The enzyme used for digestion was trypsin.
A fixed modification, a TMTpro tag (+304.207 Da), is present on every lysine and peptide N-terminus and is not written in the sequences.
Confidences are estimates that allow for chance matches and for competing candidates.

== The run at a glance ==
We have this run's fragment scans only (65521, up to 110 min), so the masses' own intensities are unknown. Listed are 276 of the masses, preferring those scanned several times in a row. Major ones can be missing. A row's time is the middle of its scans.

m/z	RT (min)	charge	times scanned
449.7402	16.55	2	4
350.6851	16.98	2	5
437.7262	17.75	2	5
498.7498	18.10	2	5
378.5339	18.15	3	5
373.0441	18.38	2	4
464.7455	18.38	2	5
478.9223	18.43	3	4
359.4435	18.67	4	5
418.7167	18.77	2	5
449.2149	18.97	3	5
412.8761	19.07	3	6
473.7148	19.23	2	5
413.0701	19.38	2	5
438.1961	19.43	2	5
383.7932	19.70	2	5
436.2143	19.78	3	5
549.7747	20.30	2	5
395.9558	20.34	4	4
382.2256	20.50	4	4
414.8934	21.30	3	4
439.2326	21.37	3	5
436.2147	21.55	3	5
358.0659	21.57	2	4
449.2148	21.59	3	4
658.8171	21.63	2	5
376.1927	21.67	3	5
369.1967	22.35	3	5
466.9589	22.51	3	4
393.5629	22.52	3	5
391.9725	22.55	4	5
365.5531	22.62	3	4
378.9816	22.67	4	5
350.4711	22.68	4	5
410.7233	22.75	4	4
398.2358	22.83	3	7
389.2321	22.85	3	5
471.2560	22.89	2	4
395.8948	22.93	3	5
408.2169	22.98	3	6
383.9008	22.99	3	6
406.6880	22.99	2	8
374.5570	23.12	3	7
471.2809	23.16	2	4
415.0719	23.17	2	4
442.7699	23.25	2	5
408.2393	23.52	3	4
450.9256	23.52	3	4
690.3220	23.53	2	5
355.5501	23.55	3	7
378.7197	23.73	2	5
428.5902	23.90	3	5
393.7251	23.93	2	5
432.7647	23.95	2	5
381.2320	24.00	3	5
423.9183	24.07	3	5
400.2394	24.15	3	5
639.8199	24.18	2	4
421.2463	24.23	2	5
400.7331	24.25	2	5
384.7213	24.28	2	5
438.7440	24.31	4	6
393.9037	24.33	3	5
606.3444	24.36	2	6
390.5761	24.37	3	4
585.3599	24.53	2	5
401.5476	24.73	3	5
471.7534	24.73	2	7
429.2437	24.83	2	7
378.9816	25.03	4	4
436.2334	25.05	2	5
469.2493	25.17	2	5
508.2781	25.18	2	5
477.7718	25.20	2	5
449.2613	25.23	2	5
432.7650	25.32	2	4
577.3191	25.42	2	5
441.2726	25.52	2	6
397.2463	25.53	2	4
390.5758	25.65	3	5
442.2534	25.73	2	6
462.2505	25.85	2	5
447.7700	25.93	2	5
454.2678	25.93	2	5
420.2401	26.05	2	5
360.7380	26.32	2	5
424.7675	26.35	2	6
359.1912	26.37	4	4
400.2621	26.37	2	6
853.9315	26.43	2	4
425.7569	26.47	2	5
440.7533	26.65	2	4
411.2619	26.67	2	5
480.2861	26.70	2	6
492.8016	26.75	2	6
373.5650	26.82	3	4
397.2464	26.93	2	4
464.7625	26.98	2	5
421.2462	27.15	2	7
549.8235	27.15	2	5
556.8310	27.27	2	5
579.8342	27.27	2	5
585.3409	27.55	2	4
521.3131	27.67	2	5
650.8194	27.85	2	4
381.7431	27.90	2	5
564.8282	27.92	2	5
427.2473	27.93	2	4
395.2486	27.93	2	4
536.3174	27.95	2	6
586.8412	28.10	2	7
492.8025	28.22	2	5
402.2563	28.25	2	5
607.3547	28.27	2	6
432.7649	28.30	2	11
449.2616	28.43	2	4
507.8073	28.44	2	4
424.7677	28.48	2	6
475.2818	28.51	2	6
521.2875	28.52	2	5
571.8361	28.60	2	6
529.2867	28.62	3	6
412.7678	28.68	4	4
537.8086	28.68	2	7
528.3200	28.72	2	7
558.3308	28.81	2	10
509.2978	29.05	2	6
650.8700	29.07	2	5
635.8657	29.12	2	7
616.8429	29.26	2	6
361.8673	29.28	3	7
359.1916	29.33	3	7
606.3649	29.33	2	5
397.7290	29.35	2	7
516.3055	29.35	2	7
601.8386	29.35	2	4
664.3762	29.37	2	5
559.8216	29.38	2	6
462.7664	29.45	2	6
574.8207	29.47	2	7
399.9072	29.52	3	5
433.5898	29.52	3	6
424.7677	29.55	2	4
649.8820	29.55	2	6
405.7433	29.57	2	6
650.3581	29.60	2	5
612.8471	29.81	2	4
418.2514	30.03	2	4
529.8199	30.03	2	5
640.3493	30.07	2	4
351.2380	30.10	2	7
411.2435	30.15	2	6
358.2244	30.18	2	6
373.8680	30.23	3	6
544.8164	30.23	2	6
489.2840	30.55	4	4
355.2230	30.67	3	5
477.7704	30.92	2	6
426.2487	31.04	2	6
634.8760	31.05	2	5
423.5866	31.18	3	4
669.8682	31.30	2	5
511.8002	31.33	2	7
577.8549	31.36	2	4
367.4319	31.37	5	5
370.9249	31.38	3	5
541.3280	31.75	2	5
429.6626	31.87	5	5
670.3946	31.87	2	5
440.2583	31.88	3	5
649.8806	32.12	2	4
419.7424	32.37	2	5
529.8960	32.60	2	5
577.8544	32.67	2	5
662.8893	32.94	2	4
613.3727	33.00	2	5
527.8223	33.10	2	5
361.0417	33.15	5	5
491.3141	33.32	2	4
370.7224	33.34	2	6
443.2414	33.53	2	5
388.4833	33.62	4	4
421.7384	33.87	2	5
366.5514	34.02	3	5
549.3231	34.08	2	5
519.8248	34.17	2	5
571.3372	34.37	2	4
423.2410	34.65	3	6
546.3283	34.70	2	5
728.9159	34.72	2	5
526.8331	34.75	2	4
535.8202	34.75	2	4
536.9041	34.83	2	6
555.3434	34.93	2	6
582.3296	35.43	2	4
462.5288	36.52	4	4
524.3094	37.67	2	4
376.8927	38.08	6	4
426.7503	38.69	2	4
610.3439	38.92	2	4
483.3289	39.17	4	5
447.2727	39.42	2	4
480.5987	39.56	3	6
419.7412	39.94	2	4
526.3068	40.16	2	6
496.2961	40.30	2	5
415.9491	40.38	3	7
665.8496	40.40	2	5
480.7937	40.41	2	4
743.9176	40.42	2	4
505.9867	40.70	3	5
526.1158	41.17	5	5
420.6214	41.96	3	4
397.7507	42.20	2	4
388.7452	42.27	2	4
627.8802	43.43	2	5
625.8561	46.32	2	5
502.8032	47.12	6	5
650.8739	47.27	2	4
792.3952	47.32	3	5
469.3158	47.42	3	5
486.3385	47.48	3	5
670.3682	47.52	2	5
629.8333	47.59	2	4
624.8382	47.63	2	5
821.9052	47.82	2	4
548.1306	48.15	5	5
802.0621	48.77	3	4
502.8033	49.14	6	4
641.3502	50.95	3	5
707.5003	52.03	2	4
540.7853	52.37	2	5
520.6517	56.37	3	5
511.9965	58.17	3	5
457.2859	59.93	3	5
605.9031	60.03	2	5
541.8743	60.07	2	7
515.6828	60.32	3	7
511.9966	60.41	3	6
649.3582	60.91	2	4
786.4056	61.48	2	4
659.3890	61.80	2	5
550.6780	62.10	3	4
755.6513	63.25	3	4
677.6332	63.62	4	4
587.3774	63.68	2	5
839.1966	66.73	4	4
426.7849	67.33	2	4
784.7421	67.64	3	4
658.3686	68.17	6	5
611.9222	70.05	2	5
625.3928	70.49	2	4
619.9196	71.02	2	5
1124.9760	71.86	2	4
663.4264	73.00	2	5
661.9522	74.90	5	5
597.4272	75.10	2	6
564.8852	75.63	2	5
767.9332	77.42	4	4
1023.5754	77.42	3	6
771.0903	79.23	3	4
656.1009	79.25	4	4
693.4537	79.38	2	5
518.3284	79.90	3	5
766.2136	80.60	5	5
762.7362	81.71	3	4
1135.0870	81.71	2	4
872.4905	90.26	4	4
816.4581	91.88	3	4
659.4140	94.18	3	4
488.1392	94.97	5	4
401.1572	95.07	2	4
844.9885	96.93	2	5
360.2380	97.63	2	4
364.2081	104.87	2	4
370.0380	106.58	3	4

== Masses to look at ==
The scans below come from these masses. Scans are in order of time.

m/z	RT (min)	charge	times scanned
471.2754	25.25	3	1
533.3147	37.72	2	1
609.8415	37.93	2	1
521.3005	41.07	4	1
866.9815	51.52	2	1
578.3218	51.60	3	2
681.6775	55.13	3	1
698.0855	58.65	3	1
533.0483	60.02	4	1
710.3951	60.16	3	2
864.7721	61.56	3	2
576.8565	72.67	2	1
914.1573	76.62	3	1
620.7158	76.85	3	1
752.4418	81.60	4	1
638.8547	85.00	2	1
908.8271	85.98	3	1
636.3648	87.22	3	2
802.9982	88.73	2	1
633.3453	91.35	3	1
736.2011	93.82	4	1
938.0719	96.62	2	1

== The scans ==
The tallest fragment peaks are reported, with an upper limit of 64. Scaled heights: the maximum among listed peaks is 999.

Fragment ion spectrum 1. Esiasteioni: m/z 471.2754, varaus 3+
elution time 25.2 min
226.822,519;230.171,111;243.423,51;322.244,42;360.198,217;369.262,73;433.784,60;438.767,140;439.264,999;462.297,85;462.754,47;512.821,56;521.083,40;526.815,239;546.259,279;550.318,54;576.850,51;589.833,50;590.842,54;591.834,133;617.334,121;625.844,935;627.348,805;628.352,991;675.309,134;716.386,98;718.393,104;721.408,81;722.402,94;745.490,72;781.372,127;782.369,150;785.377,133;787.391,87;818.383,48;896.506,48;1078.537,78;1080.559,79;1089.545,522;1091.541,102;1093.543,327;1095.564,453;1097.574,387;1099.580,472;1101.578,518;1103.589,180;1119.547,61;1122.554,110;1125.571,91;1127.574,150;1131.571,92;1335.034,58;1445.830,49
Assigned peaks: 360.198: y3; 369.262: b1 2+; 433.784: b2 2+; 462.297: b3 2+; 526.815: b4 2+; 546.259: y5; 590.842: b5 2+; 675.309: y6
Proposed sequence: KEGEQGR
Conf.: 90%

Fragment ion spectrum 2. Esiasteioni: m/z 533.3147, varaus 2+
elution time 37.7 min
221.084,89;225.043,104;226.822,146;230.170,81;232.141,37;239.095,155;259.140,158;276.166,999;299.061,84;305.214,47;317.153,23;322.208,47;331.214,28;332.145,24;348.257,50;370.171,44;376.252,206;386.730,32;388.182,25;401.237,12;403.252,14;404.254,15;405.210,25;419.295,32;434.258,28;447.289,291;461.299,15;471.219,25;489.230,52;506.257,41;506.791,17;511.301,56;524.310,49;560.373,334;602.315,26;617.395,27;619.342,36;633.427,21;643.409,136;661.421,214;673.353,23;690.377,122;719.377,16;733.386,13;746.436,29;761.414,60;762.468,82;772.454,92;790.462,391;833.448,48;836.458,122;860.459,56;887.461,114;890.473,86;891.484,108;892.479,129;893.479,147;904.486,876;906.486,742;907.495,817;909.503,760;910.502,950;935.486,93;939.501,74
Assigned peaks: 259.140: y2-NH3; 276.166: y2; 305.214: cleaved tag; 332.145: internal TET; 348.257: a1; 376.252: b1; 388.182: y3-NH3; 405.210: y3; 419.295: a2; 447.289: b2; 489.230: y4-NH3; 506.257: y4; 524.310: parent-H2O 2+; 560.373: b3; 602.315: y5-NH3; 619.342: y5; 633.427: a4; 643.409: b4-H2O; 661.421: b4; 673.353: y6-NH3; 690.377: y6; 762.468: a5; 772.454: b5-H2O; 790.462: b5
Proposed sequence: AALTETR
Conf.: 99%

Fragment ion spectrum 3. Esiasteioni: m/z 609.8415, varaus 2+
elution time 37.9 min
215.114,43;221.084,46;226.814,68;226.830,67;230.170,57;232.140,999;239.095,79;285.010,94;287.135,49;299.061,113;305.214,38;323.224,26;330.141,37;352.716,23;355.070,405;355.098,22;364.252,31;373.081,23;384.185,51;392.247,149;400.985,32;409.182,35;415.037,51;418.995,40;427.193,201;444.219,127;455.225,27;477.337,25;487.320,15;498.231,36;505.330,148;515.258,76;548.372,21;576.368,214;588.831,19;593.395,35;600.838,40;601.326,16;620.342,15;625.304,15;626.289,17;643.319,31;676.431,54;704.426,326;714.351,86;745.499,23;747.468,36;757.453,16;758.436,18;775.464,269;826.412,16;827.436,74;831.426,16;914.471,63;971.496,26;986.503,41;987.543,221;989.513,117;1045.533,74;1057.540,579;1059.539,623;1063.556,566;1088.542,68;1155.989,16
Assigned peaks: 215.114: y2-NH3; 232.140: y2; 305.214: cleaved tag; 330.141: y3-NH3; 364.252: a1; 392.247: b1; 427.193: y4-NH3; 444.219: y4; 477.337: a2; 487.320: b2-H2O; 498.231: y5-NH3; 505.330: b2; 515.258: y5; 548.372: a3; 576.368: b3; 600.838: parent-H2O 2+; 601.326: parent-NH3 2+; 625.304: y6-H2O; 626.289: y6-NH3; 643.319: y6; 676.431: a4; 704.426: b4; 714.351: y7; 747.468: a5; 757.453: b5-H2O; 758.436: b5-NH3; 775.464: b5; 827.436: y8; 987.543: b7
Proposed sequence: SLAQAPDGR
Conf.: 99%

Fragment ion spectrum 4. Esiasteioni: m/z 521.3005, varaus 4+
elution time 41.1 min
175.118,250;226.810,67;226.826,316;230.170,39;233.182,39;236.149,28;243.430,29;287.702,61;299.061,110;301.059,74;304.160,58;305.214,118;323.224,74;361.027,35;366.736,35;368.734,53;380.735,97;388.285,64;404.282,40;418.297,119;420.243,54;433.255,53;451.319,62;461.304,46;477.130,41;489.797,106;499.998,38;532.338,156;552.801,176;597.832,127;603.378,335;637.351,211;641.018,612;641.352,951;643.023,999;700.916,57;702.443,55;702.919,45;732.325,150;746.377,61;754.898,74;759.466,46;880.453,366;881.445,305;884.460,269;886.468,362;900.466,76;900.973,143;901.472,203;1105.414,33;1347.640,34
Assigned peaks: 175.118: y1; 287.702: b2 2+; 304.160: y2; 305.214: cleaved tag; 368.734: y3 2+; 380.735: b4 2+; 418.297: b1; 433.255: y4 2+; 489.797: y5 2+; 552.801: b7 2+; 597.832: y7 2+; 746.377: y10-NH3 2+; 754.898: y10 2+
Proposed sequence: IRGEQSELEKER
Conf.: 99%
Probably mixed in: VGAAVGAGAGNEER (3+), giving 461.304: b2; 532.338: b3; 603.378: b4; 702.443: b5; 732.325: y7; 759.466: b6

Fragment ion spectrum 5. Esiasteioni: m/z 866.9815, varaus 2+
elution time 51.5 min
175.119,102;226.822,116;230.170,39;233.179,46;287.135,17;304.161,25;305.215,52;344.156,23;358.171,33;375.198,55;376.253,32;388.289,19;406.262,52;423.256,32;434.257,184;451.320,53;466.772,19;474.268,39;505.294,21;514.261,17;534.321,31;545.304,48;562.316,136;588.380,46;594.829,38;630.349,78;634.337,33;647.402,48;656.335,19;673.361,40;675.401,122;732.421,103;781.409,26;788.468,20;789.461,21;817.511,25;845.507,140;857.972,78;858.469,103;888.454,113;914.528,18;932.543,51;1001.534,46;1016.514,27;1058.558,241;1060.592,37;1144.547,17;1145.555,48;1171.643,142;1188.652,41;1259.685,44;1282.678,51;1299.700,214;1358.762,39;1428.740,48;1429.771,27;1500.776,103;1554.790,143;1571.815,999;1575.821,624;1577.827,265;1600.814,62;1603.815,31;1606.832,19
Assigned peaks: 175.119: y1; 287.135: y2-NH3; 304.161: y2; 305.215: cleaved tag; 344.156: internal SQQ; 358.171: y3-NH3; 375.198: y3; 406.262: a1; 434.257: b1; 474.268: y4; 534.321: a2; 545.304: y5; 562.316: b2; 647.402: a3; 656.335: y6-NH3; 673.361: y6; 675.401: b3; 732.421: b4; 817.511: a5; 845.507: b5; 857.972: parent-H2O 2+; 858.469: parent-NH3 2+; 888.454: y8; 914.528: b6-H2O; 932.543: b6; 1001.534: y9; 1058.558: y10; 1060.592: b7; 1171.643: y11; 1188.652: b8; 1259.685: b9; 1282.678: y12-NH3; 1299.700: y12; 1358.762: b10
Proposed sequence: EQLGLSQQAVAER
Conf.: 99%

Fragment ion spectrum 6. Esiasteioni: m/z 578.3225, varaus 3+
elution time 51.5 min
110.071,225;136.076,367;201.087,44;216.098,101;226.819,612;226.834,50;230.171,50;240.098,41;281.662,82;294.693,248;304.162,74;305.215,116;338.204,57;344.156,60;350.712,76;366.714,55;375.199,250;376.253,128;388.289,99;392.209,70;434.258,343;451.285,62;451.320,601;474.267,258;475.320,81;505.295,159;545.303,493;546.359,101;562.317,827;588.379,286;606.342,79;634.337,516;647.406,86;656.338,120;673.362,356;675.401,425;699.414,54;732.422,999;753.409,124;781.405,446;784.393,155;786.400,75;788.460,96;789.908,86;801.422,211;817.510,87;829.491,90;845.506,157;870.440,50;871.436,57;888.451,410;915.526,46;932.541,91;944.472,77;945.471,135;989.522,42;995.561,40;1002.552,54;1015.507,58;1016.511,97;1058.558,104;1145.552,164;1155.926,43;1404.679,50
Same neutral mass as scan 5, in a different charge state and at about the same time. Shared peaks include scan 5's b6, y2, y3, y4, y5, y6, y8 and y10.
Assigned peaks: 201.087: internal AE; 216.098: internal SQ; 304.162: y2; 305.215: cleaved tag; 344.156: internal SQQ; 375.199: y3; 392.209: y7-H2O 2+; 434.258: b1; 474.267: y4; 545.303: y5; 562.317: b2; 647.406: a3; 656.338: y6-NH3; 673.362: y6; 675.401: b3; 732.422: b4; 784.393: y7-NH3; 801.422: y7; 817.510: a5; 845.506: b5; 870.440: y8-H2O; 871.436: y8-NH3; 888.451: y8; 932.541: b6; 1058.558: y10
Proposed sequence: EQLGLSQQAVAER
Conf.: 99%
Probably mixed in: AEEFYAEHK (3+), giving 451.320: y1; 505.295: b2; 588.379: y2; 634.337: b3; 781.405: b4; 788.460: y4; 944.472: b5; 1015.507: b6

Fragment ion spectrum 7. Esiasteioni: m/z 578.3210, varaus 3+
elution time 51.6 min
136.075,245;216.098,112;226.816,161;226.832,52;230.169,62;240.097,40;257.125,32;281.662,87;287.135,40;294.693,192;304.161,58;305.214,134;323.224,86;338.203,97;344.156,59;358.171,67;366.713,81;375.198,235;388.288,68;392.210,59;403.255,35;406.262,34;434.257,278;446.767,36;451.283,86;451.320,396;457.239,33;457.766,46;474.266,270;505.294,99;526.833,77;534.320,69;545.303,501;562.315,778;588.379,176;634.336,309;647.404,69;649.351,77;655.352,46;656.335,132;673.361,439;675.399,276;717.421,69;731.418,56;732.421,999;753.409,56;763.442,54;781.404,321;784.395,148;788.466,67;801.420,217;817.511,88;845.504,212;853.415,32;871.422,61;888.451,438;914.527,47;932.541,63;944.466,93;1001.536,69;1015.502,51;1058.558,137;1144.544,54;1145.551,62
Same precursor as scan 6 and at about the same time. Recurring here: that scan's y2, y3, y4, y5, y6, y7, y8 and y10.
Assigned peaks: 216.098: internal SQ; 257.125: internal QQ; 287.135: y2-NH3; 304.161: y2; 305.214: cleaved tag; 344.156: internal SQQ; 358.171: y3-NH3; 375.198: y3; 392.210: y7-H2O 2+; 406.262: a1; 434.257: b1; 457.239: y4-NH3; 474.266: y4; 534.320: a2; 545.303: y5; 562.315: b2; 647.404: a3; 655.352: y6-H2O; 656.335: y6-NH3; 673.361: y6; 675.399: b3; 732.421: b4; 784.395: y7-NH3; 801.420: y7; 817.511: a5; 845.504: b5; 871.422: y8-NH3; 888.451: y8; 914.527: b6-H2O; 932.541: b6; 1001.536: y9; 1058.558: y10
Proposed sequence: EQLGLSQQAVAER
Conf.: 99%
Probably mixed in: AEEFYAEHK (3+), giving 451.320: y1; 505.294: b2; 588.379: y2; 634.336: b3; 717.421: y3; 781.404: b4; 944.466: b5; 1015.502: b6; 1144.544: b7

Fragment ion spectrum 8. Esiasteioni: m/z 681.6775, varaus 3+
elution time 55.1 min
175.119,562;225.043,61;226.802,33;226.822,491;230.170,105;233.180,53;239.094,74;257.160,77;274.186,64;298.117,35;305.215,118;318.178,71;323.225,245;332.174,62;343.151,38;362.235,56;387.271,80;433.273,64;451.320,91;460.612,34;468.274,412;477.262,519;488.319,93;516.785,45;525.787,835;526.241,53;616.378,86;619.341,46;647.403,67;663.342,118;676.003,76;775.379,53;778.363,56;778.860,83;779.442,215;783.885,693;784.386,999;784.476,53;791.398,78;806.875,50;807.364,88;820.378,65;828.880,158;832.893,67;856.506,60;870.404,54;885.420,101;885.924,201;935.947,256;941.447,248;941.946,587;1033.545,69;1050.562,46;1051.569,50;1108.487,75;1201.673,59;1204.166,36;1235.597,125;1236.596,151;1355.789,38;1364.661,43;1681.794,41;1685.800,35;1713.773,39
Assigned peaks: 175.119: y1; 257.160: y2-NH3; 274.186: y2; 305.215: cleaved tag; 362.235: b1; 387.271: y3; 468.274: y7 2+; 477.262: b2; 488.319: y4; 516.785: y8-H2O 2+; 525.787: y8 2+; 616.378: y5; 663.342: b3; 676.003: parent-NH3 3+; 775.379: y12-NH3 2+; 778.363: b10 2+; 778.860: b10 2+ iso1; 779.442: y6; 783.885: y12 2+; 784.386: y12 2+ iso1; 791.398: b4; 820.378: b11-NH3 2+; 828.880: b11 2+; 832.893: y13-NH3 2+; 885.420: b12 2+; 885.924: b12 2+ iso1; 1033.545: y8-NH3; 1050.562: y8; 1051.569: y8 iso1; 1108.487: b7; 1235.597: y10-NH3; 1236.596: y10-NH3 iso1; 1681.794: y13
Proposed sequence: GDWQSDDRYQTLVR
Conf.: 99%

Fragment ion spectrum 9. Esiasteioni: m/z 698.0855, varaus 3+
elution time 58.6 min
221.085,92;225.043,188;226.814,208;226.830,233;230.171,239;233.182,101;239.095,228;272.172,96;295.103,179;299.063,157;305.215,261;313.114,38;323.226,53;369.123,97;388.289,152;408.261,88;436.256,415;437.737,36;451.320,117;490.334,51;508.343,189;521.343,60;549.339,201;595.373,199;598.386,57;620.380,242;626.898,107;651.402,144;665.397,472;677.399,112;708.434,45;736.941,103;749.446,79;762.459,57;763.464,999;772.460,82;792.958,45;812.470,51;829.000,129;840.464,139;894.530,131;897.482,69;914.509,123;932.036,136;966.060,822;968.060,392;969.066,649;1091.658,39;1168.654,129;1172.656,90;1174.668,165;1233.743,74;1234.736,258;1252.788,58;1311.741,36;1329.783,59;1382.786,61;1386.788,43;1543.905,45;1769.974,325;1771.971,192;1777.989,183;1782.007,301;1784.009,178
Assigned peaks: 305.215: cleaved tag; 408.261: a1; 436.256: b1; 451.320: y1; 490.334: y2-H2O; 508.343: y2; 521.343: a2; 549.339: b2; 595.373: y3; 598.386: y6 2+; 620.380: b3; 626.898: y7 2+; 665.397: b7 2+; 677.399: b4; 708.434: y8 2+; 736.941: y9 2+; 749.446: b9 2+; 763.464: y5; 772.460: y10 2+; 792.958: b10 2+; 812.470: b11-H2O 2+; 829.000: y11 2+; 840.464: b5; 897.482: b6; 1252.788: y7; 1329.783: b7; 1543.905: y10
Proposed sequence: MLAGYGKPASGK
Conf.: 99%

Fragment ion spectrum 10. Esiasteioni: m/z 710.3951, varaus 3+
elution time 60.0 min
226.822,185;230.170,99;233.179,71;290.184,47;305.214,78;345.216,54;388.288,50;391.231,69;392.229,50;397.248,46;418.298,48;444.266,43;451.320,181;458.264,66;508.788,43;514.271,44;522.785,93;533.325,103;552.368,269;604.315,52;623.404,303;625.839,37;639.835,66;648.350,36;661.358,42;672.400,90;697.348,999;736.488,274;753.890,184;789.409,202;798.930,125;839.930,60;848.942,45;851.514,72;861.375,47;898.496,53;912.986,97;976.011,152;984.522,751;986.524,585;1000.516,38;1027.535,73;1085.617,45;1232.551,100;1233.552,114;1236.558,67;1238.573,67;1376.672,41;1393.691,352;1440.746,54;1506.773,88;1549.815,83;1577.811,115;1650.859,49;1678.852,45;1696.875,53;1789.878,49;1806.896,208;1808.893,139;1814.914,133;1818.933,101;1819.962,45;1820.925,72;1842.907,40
Assigned peaks: 305.214: cleaved tag; 345.216: b3 2+; 418.298: b1; 451.320: y1; 458.264: b5 2+; 514.271: b6-NH3 2+; 522.785: b6 2+; 533.325: b2; 552.368: y2; 604.315: b7 2+; 623.404: y3; 639.835: b8 2+; 672.400: b3-NH3; 697.348: b9 2+; 736.488: y4; 753.890: b10 2+; 789.409: b11 2+; 798.930: y11 2+; 839.930: b12 2+; 851.514: y5; 898.496: b5-NH3; 1027.535: b6-NH3; 1085.617: y7; 1376.672: b9-NH3; 1393.691: b9; 1440.746: y10; 1506.773: b10; 1549.815: a11; 1577.811: b11; 1650.859: a12; 1678.852: b12
Proposed sequence: IDRPEEYADIATK
Conf.: 99%

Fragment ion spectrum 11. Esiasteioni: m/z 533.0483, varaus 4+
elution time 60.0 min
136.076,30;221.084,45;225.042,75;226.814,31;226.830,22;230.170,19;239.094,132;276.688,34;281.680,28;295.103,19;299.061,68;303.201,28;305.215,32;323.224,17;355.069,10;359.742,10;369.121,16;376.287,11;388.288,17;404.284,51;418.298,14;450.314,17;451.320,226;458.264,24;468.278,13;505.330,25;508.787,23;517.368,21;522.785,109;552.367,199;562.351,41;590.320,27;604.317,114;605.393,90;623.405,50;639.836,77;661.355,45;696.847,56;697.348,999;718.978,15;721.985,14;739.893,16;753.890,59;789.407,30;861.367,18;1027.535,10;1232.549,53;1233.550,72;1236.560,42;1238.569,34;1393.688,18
The same neutral mass as scan 10, in a different charge state and at about the same time. Shared peaks include scan 10's b8 2+, b9, b9 2+, b10 2+, b11 2+, y1, y2 and y3.
Assigned peaks: 136.076: imm(Y); 276.688: y2 2+; 303.201: y3-H2O 2+; 305.215: cleaved tag; 359.742: y4-H2O 2+; 418.298: b1; 451.320: y1; 458.264: b5 2+; 505.330: a2; 522.785: b6 2+; 552.367: y2; 604.317: b7 2+; 605.393: y3-H2O; 623.405: y3; 639.836: b8 2+; 697.348: b9 2+; 753.890: b10 2+; 789.407: b11 2+; 1027.535: b6-NH3; 1393.688: b9
Proposed sequence: IDRPEEYADIATK
Conf.: 99%

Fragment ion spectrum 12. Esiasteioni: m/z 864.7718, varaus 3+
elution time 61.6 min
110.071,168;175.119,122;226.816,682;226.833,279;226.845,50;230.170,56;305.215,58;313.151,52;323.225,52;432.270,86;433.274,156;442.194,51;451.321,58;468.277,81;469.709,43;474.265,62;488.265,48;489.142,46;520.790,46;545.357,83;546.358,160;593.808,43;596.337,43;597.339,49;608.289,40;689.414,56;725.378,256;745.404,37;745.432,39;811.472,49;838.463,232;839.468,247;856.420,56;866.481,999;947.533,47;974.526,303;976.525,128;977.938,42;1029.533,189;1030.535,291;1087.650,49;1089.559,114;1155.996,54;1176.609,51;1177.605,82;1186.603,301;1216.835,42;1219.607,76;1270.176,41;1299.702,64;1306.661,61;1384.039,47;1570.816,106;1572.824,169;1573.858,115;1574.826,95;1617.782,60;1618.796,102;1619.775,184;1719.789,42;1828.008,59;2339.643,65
Assigned peaks: 110.071: imm(H); 175.119: y1; 305.215: cleaved tag; 313.151: internal PNT; 442.194: internal PNTE; 468.277: b1; 488.265: b5 2+; 593.808: b7 2+; 596.337: b2; 725.378: b3; 838.463: b4; 839.468: b4 iso1; 1029.533: y10; 1176.609: y11; 1617.782: y15; 1618.796: y15 iso1
Proposed sequence: YQELHPNTEFPGTATIQADR
Conf.: 90%

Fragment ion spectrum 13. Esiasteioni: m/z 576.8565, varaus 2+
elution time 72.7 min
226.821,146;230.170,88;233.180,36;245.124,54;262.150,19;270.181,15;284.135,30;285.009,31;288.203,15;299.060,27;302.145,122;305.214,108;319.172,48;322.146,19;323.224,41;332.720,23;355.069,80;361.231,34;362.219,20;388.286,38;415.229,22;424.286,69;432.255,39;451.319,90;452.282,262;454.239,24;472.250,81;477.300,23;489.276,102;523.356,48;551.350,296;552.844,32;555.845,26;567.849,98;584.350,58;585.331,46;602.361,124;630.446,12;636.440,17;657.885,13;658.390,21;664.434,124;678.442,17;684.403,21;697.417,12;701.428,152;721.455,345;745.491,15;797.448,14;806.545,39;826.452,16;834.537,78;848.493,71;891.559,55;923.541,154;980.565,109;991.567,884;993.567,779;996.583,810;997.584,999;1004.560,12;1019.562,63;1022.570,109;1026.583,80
Assigned peaks: 245.124: y2-NH3; 262.150: y2; 270.181: internal VIG; 302.145: y3-NH3; 305.214: cleaved tag; 319.172: y3; 415.229: y4-NH3; 424.286: a1; 432.255: y4; 452.282: b1; 472.250: y5-NH3; 489.276: y5; 523.356: a2; 551.350: b2; 567.849: parent-H2O 2+; 584.350: y6-H2O; 585.331: y6-NH3; 602.361: y6; 636.440: a3; 664.434: b3; 684.403: y7-NH3; 701.428: y7; 721.455: b4; 806.545: a5; 834.537: b5; 891.559: b6
Proposed sequence: FVIGLGSR
Conf.: 99%

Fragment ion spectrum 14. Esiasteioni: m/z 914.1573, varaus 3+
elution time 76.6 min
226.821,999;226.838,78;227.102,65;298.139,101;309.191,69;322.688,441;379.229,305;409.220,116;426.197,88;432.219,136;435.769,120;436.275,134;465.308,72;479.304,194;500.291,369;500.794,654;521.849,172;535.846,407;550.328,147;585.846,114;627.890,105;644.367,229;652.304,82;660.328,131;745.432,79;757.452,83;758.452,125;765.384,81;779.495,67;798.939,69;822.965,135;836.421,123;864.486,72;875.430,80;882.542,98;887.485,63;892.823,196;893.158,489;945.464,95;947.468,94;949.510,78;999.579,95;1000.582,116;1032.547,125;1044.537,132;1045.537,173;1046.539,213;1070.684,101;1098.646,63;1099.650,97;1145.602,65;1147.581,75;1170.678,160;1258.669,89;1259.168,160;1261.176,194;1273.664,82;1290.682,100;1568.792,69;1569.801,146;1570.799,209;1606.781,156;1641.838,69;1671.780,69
Assigned peaks: 409.220: y3; 479.304: b3 2+; 535.846: b4 2+; 627.890: b6 2+; 652.304: y5; 765.384: y6; 822.965: b9 2+; 836.421: y7; 887.485: b10-H2O 2+; 892.823: parent-CH4SO 3+; 893.158: parent-CH4SO 3+ iso1; 949.510: y8; 1032.547: y9-CH4SO; 1070.684: b4; 1606.781: y14-CH4SO
Proposed sequence: KGYLPSFQDM(+15.99)LAINEAYR
Conf.: 90%
Probably mixed in: TTHILEVAPEAQVVAVDIDEQR (3+), giving 432.219: y3; 644.367: b3; 660.328: y5; 757.452: b4; 945.464: y8; 999.579: b6; 1044.537: y9; 1098.646: b7; 1568.792: y14

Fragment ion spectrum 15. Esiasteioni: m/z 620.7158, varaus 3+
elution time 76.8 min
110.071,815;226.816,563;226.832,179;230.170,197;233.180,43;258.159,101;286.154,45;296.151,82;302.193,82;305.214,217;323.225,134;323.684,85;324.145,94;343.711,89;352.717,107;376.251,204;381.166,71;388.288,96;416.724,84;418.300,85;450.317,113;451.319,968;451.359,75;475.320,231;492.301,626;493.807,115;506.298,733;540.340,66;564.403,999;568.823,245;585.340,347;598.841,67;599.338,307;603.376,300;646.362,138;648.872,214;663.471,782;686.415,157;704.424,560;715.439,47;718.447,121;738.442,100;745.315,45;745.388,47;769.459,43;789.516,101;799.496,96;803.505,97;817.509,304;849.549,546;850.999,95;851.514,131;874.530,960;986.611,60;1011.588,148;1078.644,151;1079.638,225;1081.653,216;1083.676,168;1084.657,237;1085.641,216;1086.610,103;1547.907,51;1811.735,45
Assigned peaks: 110.071: imm(H); 258.159: internal WV-CO; 286.154: internal WV; 296.151: internal HW-CO; 305.214: cleaved tag; 324.145: internal HW; 376.251: b1; 381.166: internal GHW; 451.319: y1; 475.320: b2; 493.807: y5 2+; 506.298: b7 2+; 564.403: y2; 599.338: b8 2+; 603.376: b3; 648.872: b9 2+; 663.471: y3; 686.415: b4-H2O; 704.424: b4; 789.516: a5; 799.496: b5-H2O; 817.509: b5; 849.549: y4; 874.530: b6; 986.611: y5; 1011.588: b7
Proposed sequence: AVQTIGHWVLK
Conf.: 99%

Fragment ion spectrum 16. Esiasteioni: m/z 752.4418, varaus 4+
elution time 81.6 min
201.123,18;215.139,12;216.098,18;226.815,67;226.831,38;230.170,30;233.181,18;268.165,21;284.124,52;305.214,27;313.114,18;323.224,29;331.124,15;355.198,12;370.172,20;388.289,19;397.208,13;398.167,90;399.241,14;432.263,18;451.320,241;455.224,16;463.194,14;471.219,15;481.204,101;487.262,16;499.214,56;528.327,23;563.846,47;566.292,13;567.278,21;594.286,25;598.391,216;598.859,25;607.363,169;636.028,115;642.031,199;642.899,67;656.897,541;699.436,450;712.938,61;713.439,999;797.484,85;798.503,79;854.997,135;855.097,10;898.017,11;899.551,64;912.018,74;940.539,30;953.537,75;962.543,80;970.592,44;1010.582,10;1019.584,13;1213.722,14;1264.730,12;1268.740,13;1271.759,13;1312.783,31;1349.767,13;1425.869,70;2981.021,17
Assigned peaks: 201.123: internal TV; 215.139: internal TL; 216.098: internal NT; 284.124: internal PAD; 305.214: cleaved tag; 313.114: internal DNT-H2O; 331.124: internal DNT; 397.208: internal LPAD; 398.167: internal PADN; 451.320: y1; 499.214: internal PADNT; 528.327: b4 2+; 563.846: b5 2+; 598.391: y2; 607.363: b6 2+; 656.897: b7 2+; 699.436: y3; 713.439: b8 2+; 797.484: b10 2+; 798.503: y4; 854.997: b11 2+; 899.551: y5; 912.018: b12 2+; 953.537: b13-H2O 2+; 962.543: b13 2+; 970.592: y6; 1213.722: b6; 1312.783: b7; 1425.869: b8
Proposed sequence: FKGNASVLPADNTLATVTFK
Conf.: 99%

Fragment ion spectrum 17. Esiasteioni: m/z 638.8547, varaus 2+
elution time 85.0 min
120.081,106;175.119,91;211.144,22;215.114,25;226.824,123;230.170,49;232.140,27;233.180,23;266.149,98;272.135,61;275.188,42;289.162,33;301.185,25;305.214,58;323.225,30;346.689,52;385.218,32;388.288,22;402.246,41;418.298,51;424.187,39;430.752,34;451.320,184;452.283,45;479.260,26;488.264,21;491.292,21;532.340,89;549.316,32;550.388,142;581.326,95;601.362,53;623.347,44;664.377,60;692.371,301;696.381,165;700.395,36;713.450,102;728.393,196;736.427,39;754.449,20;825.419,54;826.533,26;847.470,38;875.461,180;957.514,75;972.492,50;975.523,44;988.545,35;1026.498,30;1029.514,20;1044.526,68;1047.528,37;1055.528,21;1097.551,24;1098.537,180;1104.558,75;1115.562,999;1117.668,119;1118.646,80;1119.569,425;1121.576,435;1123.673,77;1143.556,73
Assigned peaks: 120.081: imm(F); 175.119: y1; 215.114: y2-NH3; 232.140: y2; 272.135: y3-NH3; 289.162: y3; 305.214: cleaved tag; 385.218: y4-NH3; 402.246: y4; 424.187: internal EFF; 452.283: b1; 549.316: y5; 581.326: b2; 696.381: y6; 700.395: a3; 728.393: b3; 825.419: y7; 847.470: a4; 875.461: b4; 988.545: b5
Proposed sequence: FEFFIGGR
Conf.: 99%

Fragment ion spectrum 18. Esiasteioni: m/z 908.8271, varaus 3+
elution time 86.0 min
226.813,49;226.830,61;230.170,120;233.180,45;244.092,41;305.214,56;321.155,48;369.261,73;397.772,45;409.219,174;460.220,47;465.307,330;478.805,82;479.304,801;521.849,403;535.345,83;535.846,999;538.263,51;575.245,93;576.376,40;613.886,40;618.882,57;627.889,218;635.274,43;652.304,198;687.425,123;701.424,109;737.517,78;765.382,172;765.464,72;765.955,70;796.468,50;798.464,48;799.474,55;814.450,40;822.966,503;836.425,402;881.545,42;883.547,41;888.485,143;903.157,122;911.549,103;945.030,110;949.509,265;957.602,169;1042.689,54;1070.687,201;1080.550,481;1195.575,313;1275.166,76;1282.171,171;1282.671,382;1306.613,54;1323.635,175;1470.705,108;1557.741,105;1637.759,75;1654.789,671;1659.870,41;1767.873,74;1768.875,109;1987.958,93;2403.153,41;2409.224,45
Compared with scan 14, the neutral mass is about 15.99 Da lighter. Recurring here: scan 14's b4 2+, b6 2+, b9 2+, y3, y5, y6, y7 and y8.
Assigned peaks: 244.092: internal QD; 305.214: cleaved tag; 321.155: y2-NH3; 369.261: b1 2+; 397.772: b2 2+; 409.219: y3; 460.220: internal PSFQ; 479.304: b3 2+; 535.846: b4 2+; 538.263: y4; 575.245: internal PSFQD; 618.882: b6-H2O 2+; 627.889: b6 2+; 635.274: y5-NH3; 652.304: y5; 701.424: b7 2+; 737.517: b1; 765.382: y6; 814.450: b9-NH3 2+; 822.966: b9 2+; 836.425: y7; 888.485: b10 2+; 903.157: parent-NH3 3+; 945.030: b11 2+; 949.509: y8; 957.602: b3; 1042.689: a4; 1070.687: b4; 1080.550: y9; 1195.575: y10; 1306.613: y11-NH3; 1323.635: y11; 1470.705: y12; 1557.741: y13; 1637.759: y14-NH3; 1654.789: y14; 1767.873: y15; 1768.875: y15 iso1; 1987.958: y17
Proposed sequence: KGYLPSFQDMLAINEAYR
Conf.: 99%

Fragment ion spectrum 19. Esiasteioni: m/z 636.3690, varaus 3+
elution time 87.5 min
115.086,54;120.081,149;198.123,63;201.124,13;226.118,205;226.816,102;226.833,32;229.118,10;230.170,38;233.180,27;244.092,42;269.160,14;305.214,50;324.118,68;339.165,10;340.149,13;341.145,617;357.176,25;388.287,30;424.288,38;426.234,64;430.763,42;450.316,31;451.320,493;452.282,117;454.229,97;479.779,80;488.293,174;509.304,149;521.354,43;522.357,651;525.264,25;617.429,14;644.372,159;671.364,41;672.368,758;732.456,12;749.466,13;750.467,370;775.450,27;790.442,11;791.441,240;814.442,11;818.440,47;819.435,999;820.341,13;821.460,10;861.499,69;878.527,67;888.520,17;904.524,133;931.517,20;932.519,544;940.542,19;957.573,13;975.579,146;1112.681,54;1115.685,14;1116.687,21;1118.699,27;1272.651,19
Assigned peaks: 120.081: imm(F); 198.123: internal PQ-CO; 201.124: internal DL-CO; 226.118: internal PQ; 229.118: internal DL; 244.092: internal QD; 305.214: cleaved tag; 341.145: internal PQD; 357.176: internal QDL; 424.288: a1; 430.763: y5-H2O 2+; 451.320: y1; 452.282: b1; 454.229: internal LPQD; 479.779: y6-NH3 2+; 488.293: y6 2+; 509.304: b2; 522.357: y2; 525.264: internal PQDLA; 617.429: y3-H2O; 644.372: a3; 672.368: b3; 732.456: y4-H2O; 750.467: y4; 791.441: a4; 819.435: b4; 861.499: y5-NH3; 878.527: y5; 904.524: a5; 932.519: b5; 957.573: y6-H2O; 975.579: y6; 1272.651: b8
Proposed sequence: FGYFLPQDLAK
Conf.: 99%

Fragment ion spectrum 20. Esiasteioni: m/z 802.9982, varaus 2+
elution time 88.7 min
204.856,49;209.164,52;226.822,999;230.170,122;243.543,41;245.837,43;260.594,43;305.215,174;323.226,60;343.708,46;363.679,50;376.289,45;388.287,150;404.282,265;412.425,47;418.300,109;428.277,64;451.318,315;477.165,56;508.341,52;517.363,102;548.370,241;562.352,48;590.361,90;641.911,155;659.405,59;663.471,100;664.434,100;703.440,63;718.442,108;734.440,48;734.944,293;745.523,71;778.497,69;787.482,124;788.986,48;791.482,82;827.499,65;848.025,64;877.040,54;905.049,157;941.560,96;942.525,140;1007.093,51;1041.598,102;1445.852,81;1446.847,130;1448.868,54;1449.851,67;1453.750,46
Assigned peaks: 305.215: cleaved tag; 376.289: a1; 404.282: b1; 451.318: y1; 517.363: b2; 663.471: y3; 664.434: b3; 778.497: y4; 827.499: b4; 941.560: y5; 942.525: b5; 1041.598: b6
Proposed sequence: VLFYDVLK
Conf.: 99%

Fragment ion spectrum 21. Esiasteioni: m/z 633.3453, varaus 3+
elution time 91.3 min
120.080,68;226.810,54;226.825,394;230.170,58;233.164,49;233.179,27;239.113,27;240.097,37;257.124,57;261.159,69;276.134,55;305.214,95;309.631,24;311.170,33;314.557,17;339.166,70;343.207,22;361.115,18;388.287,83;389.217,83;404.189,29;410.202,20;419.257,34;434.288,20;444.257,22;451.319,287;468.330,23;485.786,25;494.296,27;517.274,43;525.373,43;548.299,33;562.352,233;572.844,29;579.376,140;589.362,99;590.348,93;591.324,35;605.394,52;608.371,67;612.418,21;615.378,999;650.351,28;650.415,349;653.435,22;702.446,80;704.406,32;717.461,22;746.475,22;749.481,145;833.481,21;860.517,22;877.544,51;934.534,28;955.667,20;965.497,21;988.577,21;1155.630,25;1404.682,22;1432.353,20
Assigned peaks: 120.080: imm(F); 305.214: cleaved tag; 343.207: y3; 419.257: b1; 444.257: y4; 589.362: b3; 591.324: y5; 702.446: b4; 704.406: y6; 833.481: b5; 934.534: b6
Proposed sequence: NIGLMTMELFTPAR
Conf.: 90%

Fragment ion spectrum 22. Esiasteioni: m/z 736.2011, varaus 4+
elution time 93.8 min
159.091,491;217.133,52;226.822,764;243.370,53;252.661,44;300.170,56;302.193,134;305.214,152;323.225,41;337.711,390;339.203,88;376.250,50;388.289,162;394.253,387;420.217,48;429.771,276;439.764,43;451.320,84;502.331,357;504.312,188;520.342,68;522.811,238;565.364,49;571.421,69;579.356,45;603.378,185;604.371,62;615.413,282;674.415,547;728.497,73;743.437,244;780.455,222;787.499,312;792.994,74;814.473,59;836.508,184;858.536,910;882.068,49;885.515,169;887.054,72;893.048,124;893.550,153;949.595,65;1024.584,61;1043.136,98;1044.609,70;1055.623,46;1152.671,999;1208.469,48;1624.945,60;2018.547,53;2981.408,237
Assigned peaks: 159.091: imm(W); 300.170: internal WL; 305.214: cleaved tag; 339.203: internal PGIA; 376.250: b1; 420.217: y4; 502.331: internal SK-H2O; 504.312: b2; 520.342: internal SK; 603.378: b3; 674.415: b4; 743.437: y7; 787.499: b5; 792.994: y13 2+; 814.473: y8; 836.508: y14 2+; 858.536: b6; 885.515: y9; 887.054: b11-NH3 2+; 893.048: y15 2+; 893.550: y15 2+ iso1; 949.595: y16 2+; 1044.609: b7; 1055.623: y11; 1152.671: y12
Proposed sequence: AQVALAWLLSKPGIAAPIIGTSR
Conf.: 99%

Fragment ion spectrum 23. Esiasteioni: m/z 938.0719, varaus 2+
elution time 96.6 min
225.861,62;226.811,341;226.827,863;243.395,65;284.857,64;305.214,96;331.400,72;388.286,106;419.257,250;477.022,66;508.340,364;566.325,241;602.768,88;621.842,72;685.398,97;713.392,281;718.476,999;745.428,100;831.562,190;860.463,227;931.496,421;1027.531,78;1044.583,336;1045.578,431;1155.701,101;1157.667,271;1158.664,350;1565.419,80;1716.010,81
Assigned peaks: 305.214: cleaved tag; 419.257: b1; 508.340: y2; 566.325: b2; 685.398: a3; 713.392: b3; 718.476: y4; 831.562: y5; 860.463: b4; 931.496: b5; 1044.583: b6; 1045.578: b6 iso1; 1157.667: b7; 1158.664: b7 iso1
Proposed sequence: NFFFALLPLGK
Conf.: 99%

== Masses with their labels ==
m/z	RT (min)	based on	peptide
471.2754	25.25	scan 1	KEGEQGR
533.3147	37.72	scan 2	AALTETR
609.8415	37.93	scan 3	SLAQAPDGR
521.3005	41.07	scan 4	IRGEQSELEKER
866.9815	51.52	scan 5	EQLGLSQQAVAER
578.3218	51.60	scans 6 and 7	EQLGLSQQAVAER
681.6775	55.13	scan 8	GDWQSDDRYQTLVR
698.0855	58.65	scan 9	MLAGYGKPASGK
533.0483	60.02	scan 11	IDRPEEYADIATK
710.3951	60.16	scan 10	IDRPEEYADIATK
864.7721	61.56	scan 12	YQELHPNTEFPGTATIQADR
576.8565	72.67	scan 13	FVIGLGSR
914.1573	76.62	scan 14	KGYLPSFQDM(+15.99)LAINEAYR
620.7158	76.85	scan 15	AVQTIGHWVLK
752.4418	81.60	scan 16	FKGNASVLPADNTLATVTFK
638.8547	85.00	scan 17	FEFFIGGR
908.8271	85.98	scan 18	KGYLPSFQDMLAINEAYR
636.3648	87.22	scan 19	FGYFLPQDLAK
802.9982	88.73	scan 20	VLFYDVLK
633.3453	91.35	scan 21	NIGLMTMELFTPAR
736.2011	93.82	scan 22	AQVALAWLLSKPGIAAPIIGTSR
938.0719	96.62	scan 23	NFFFALLPLGK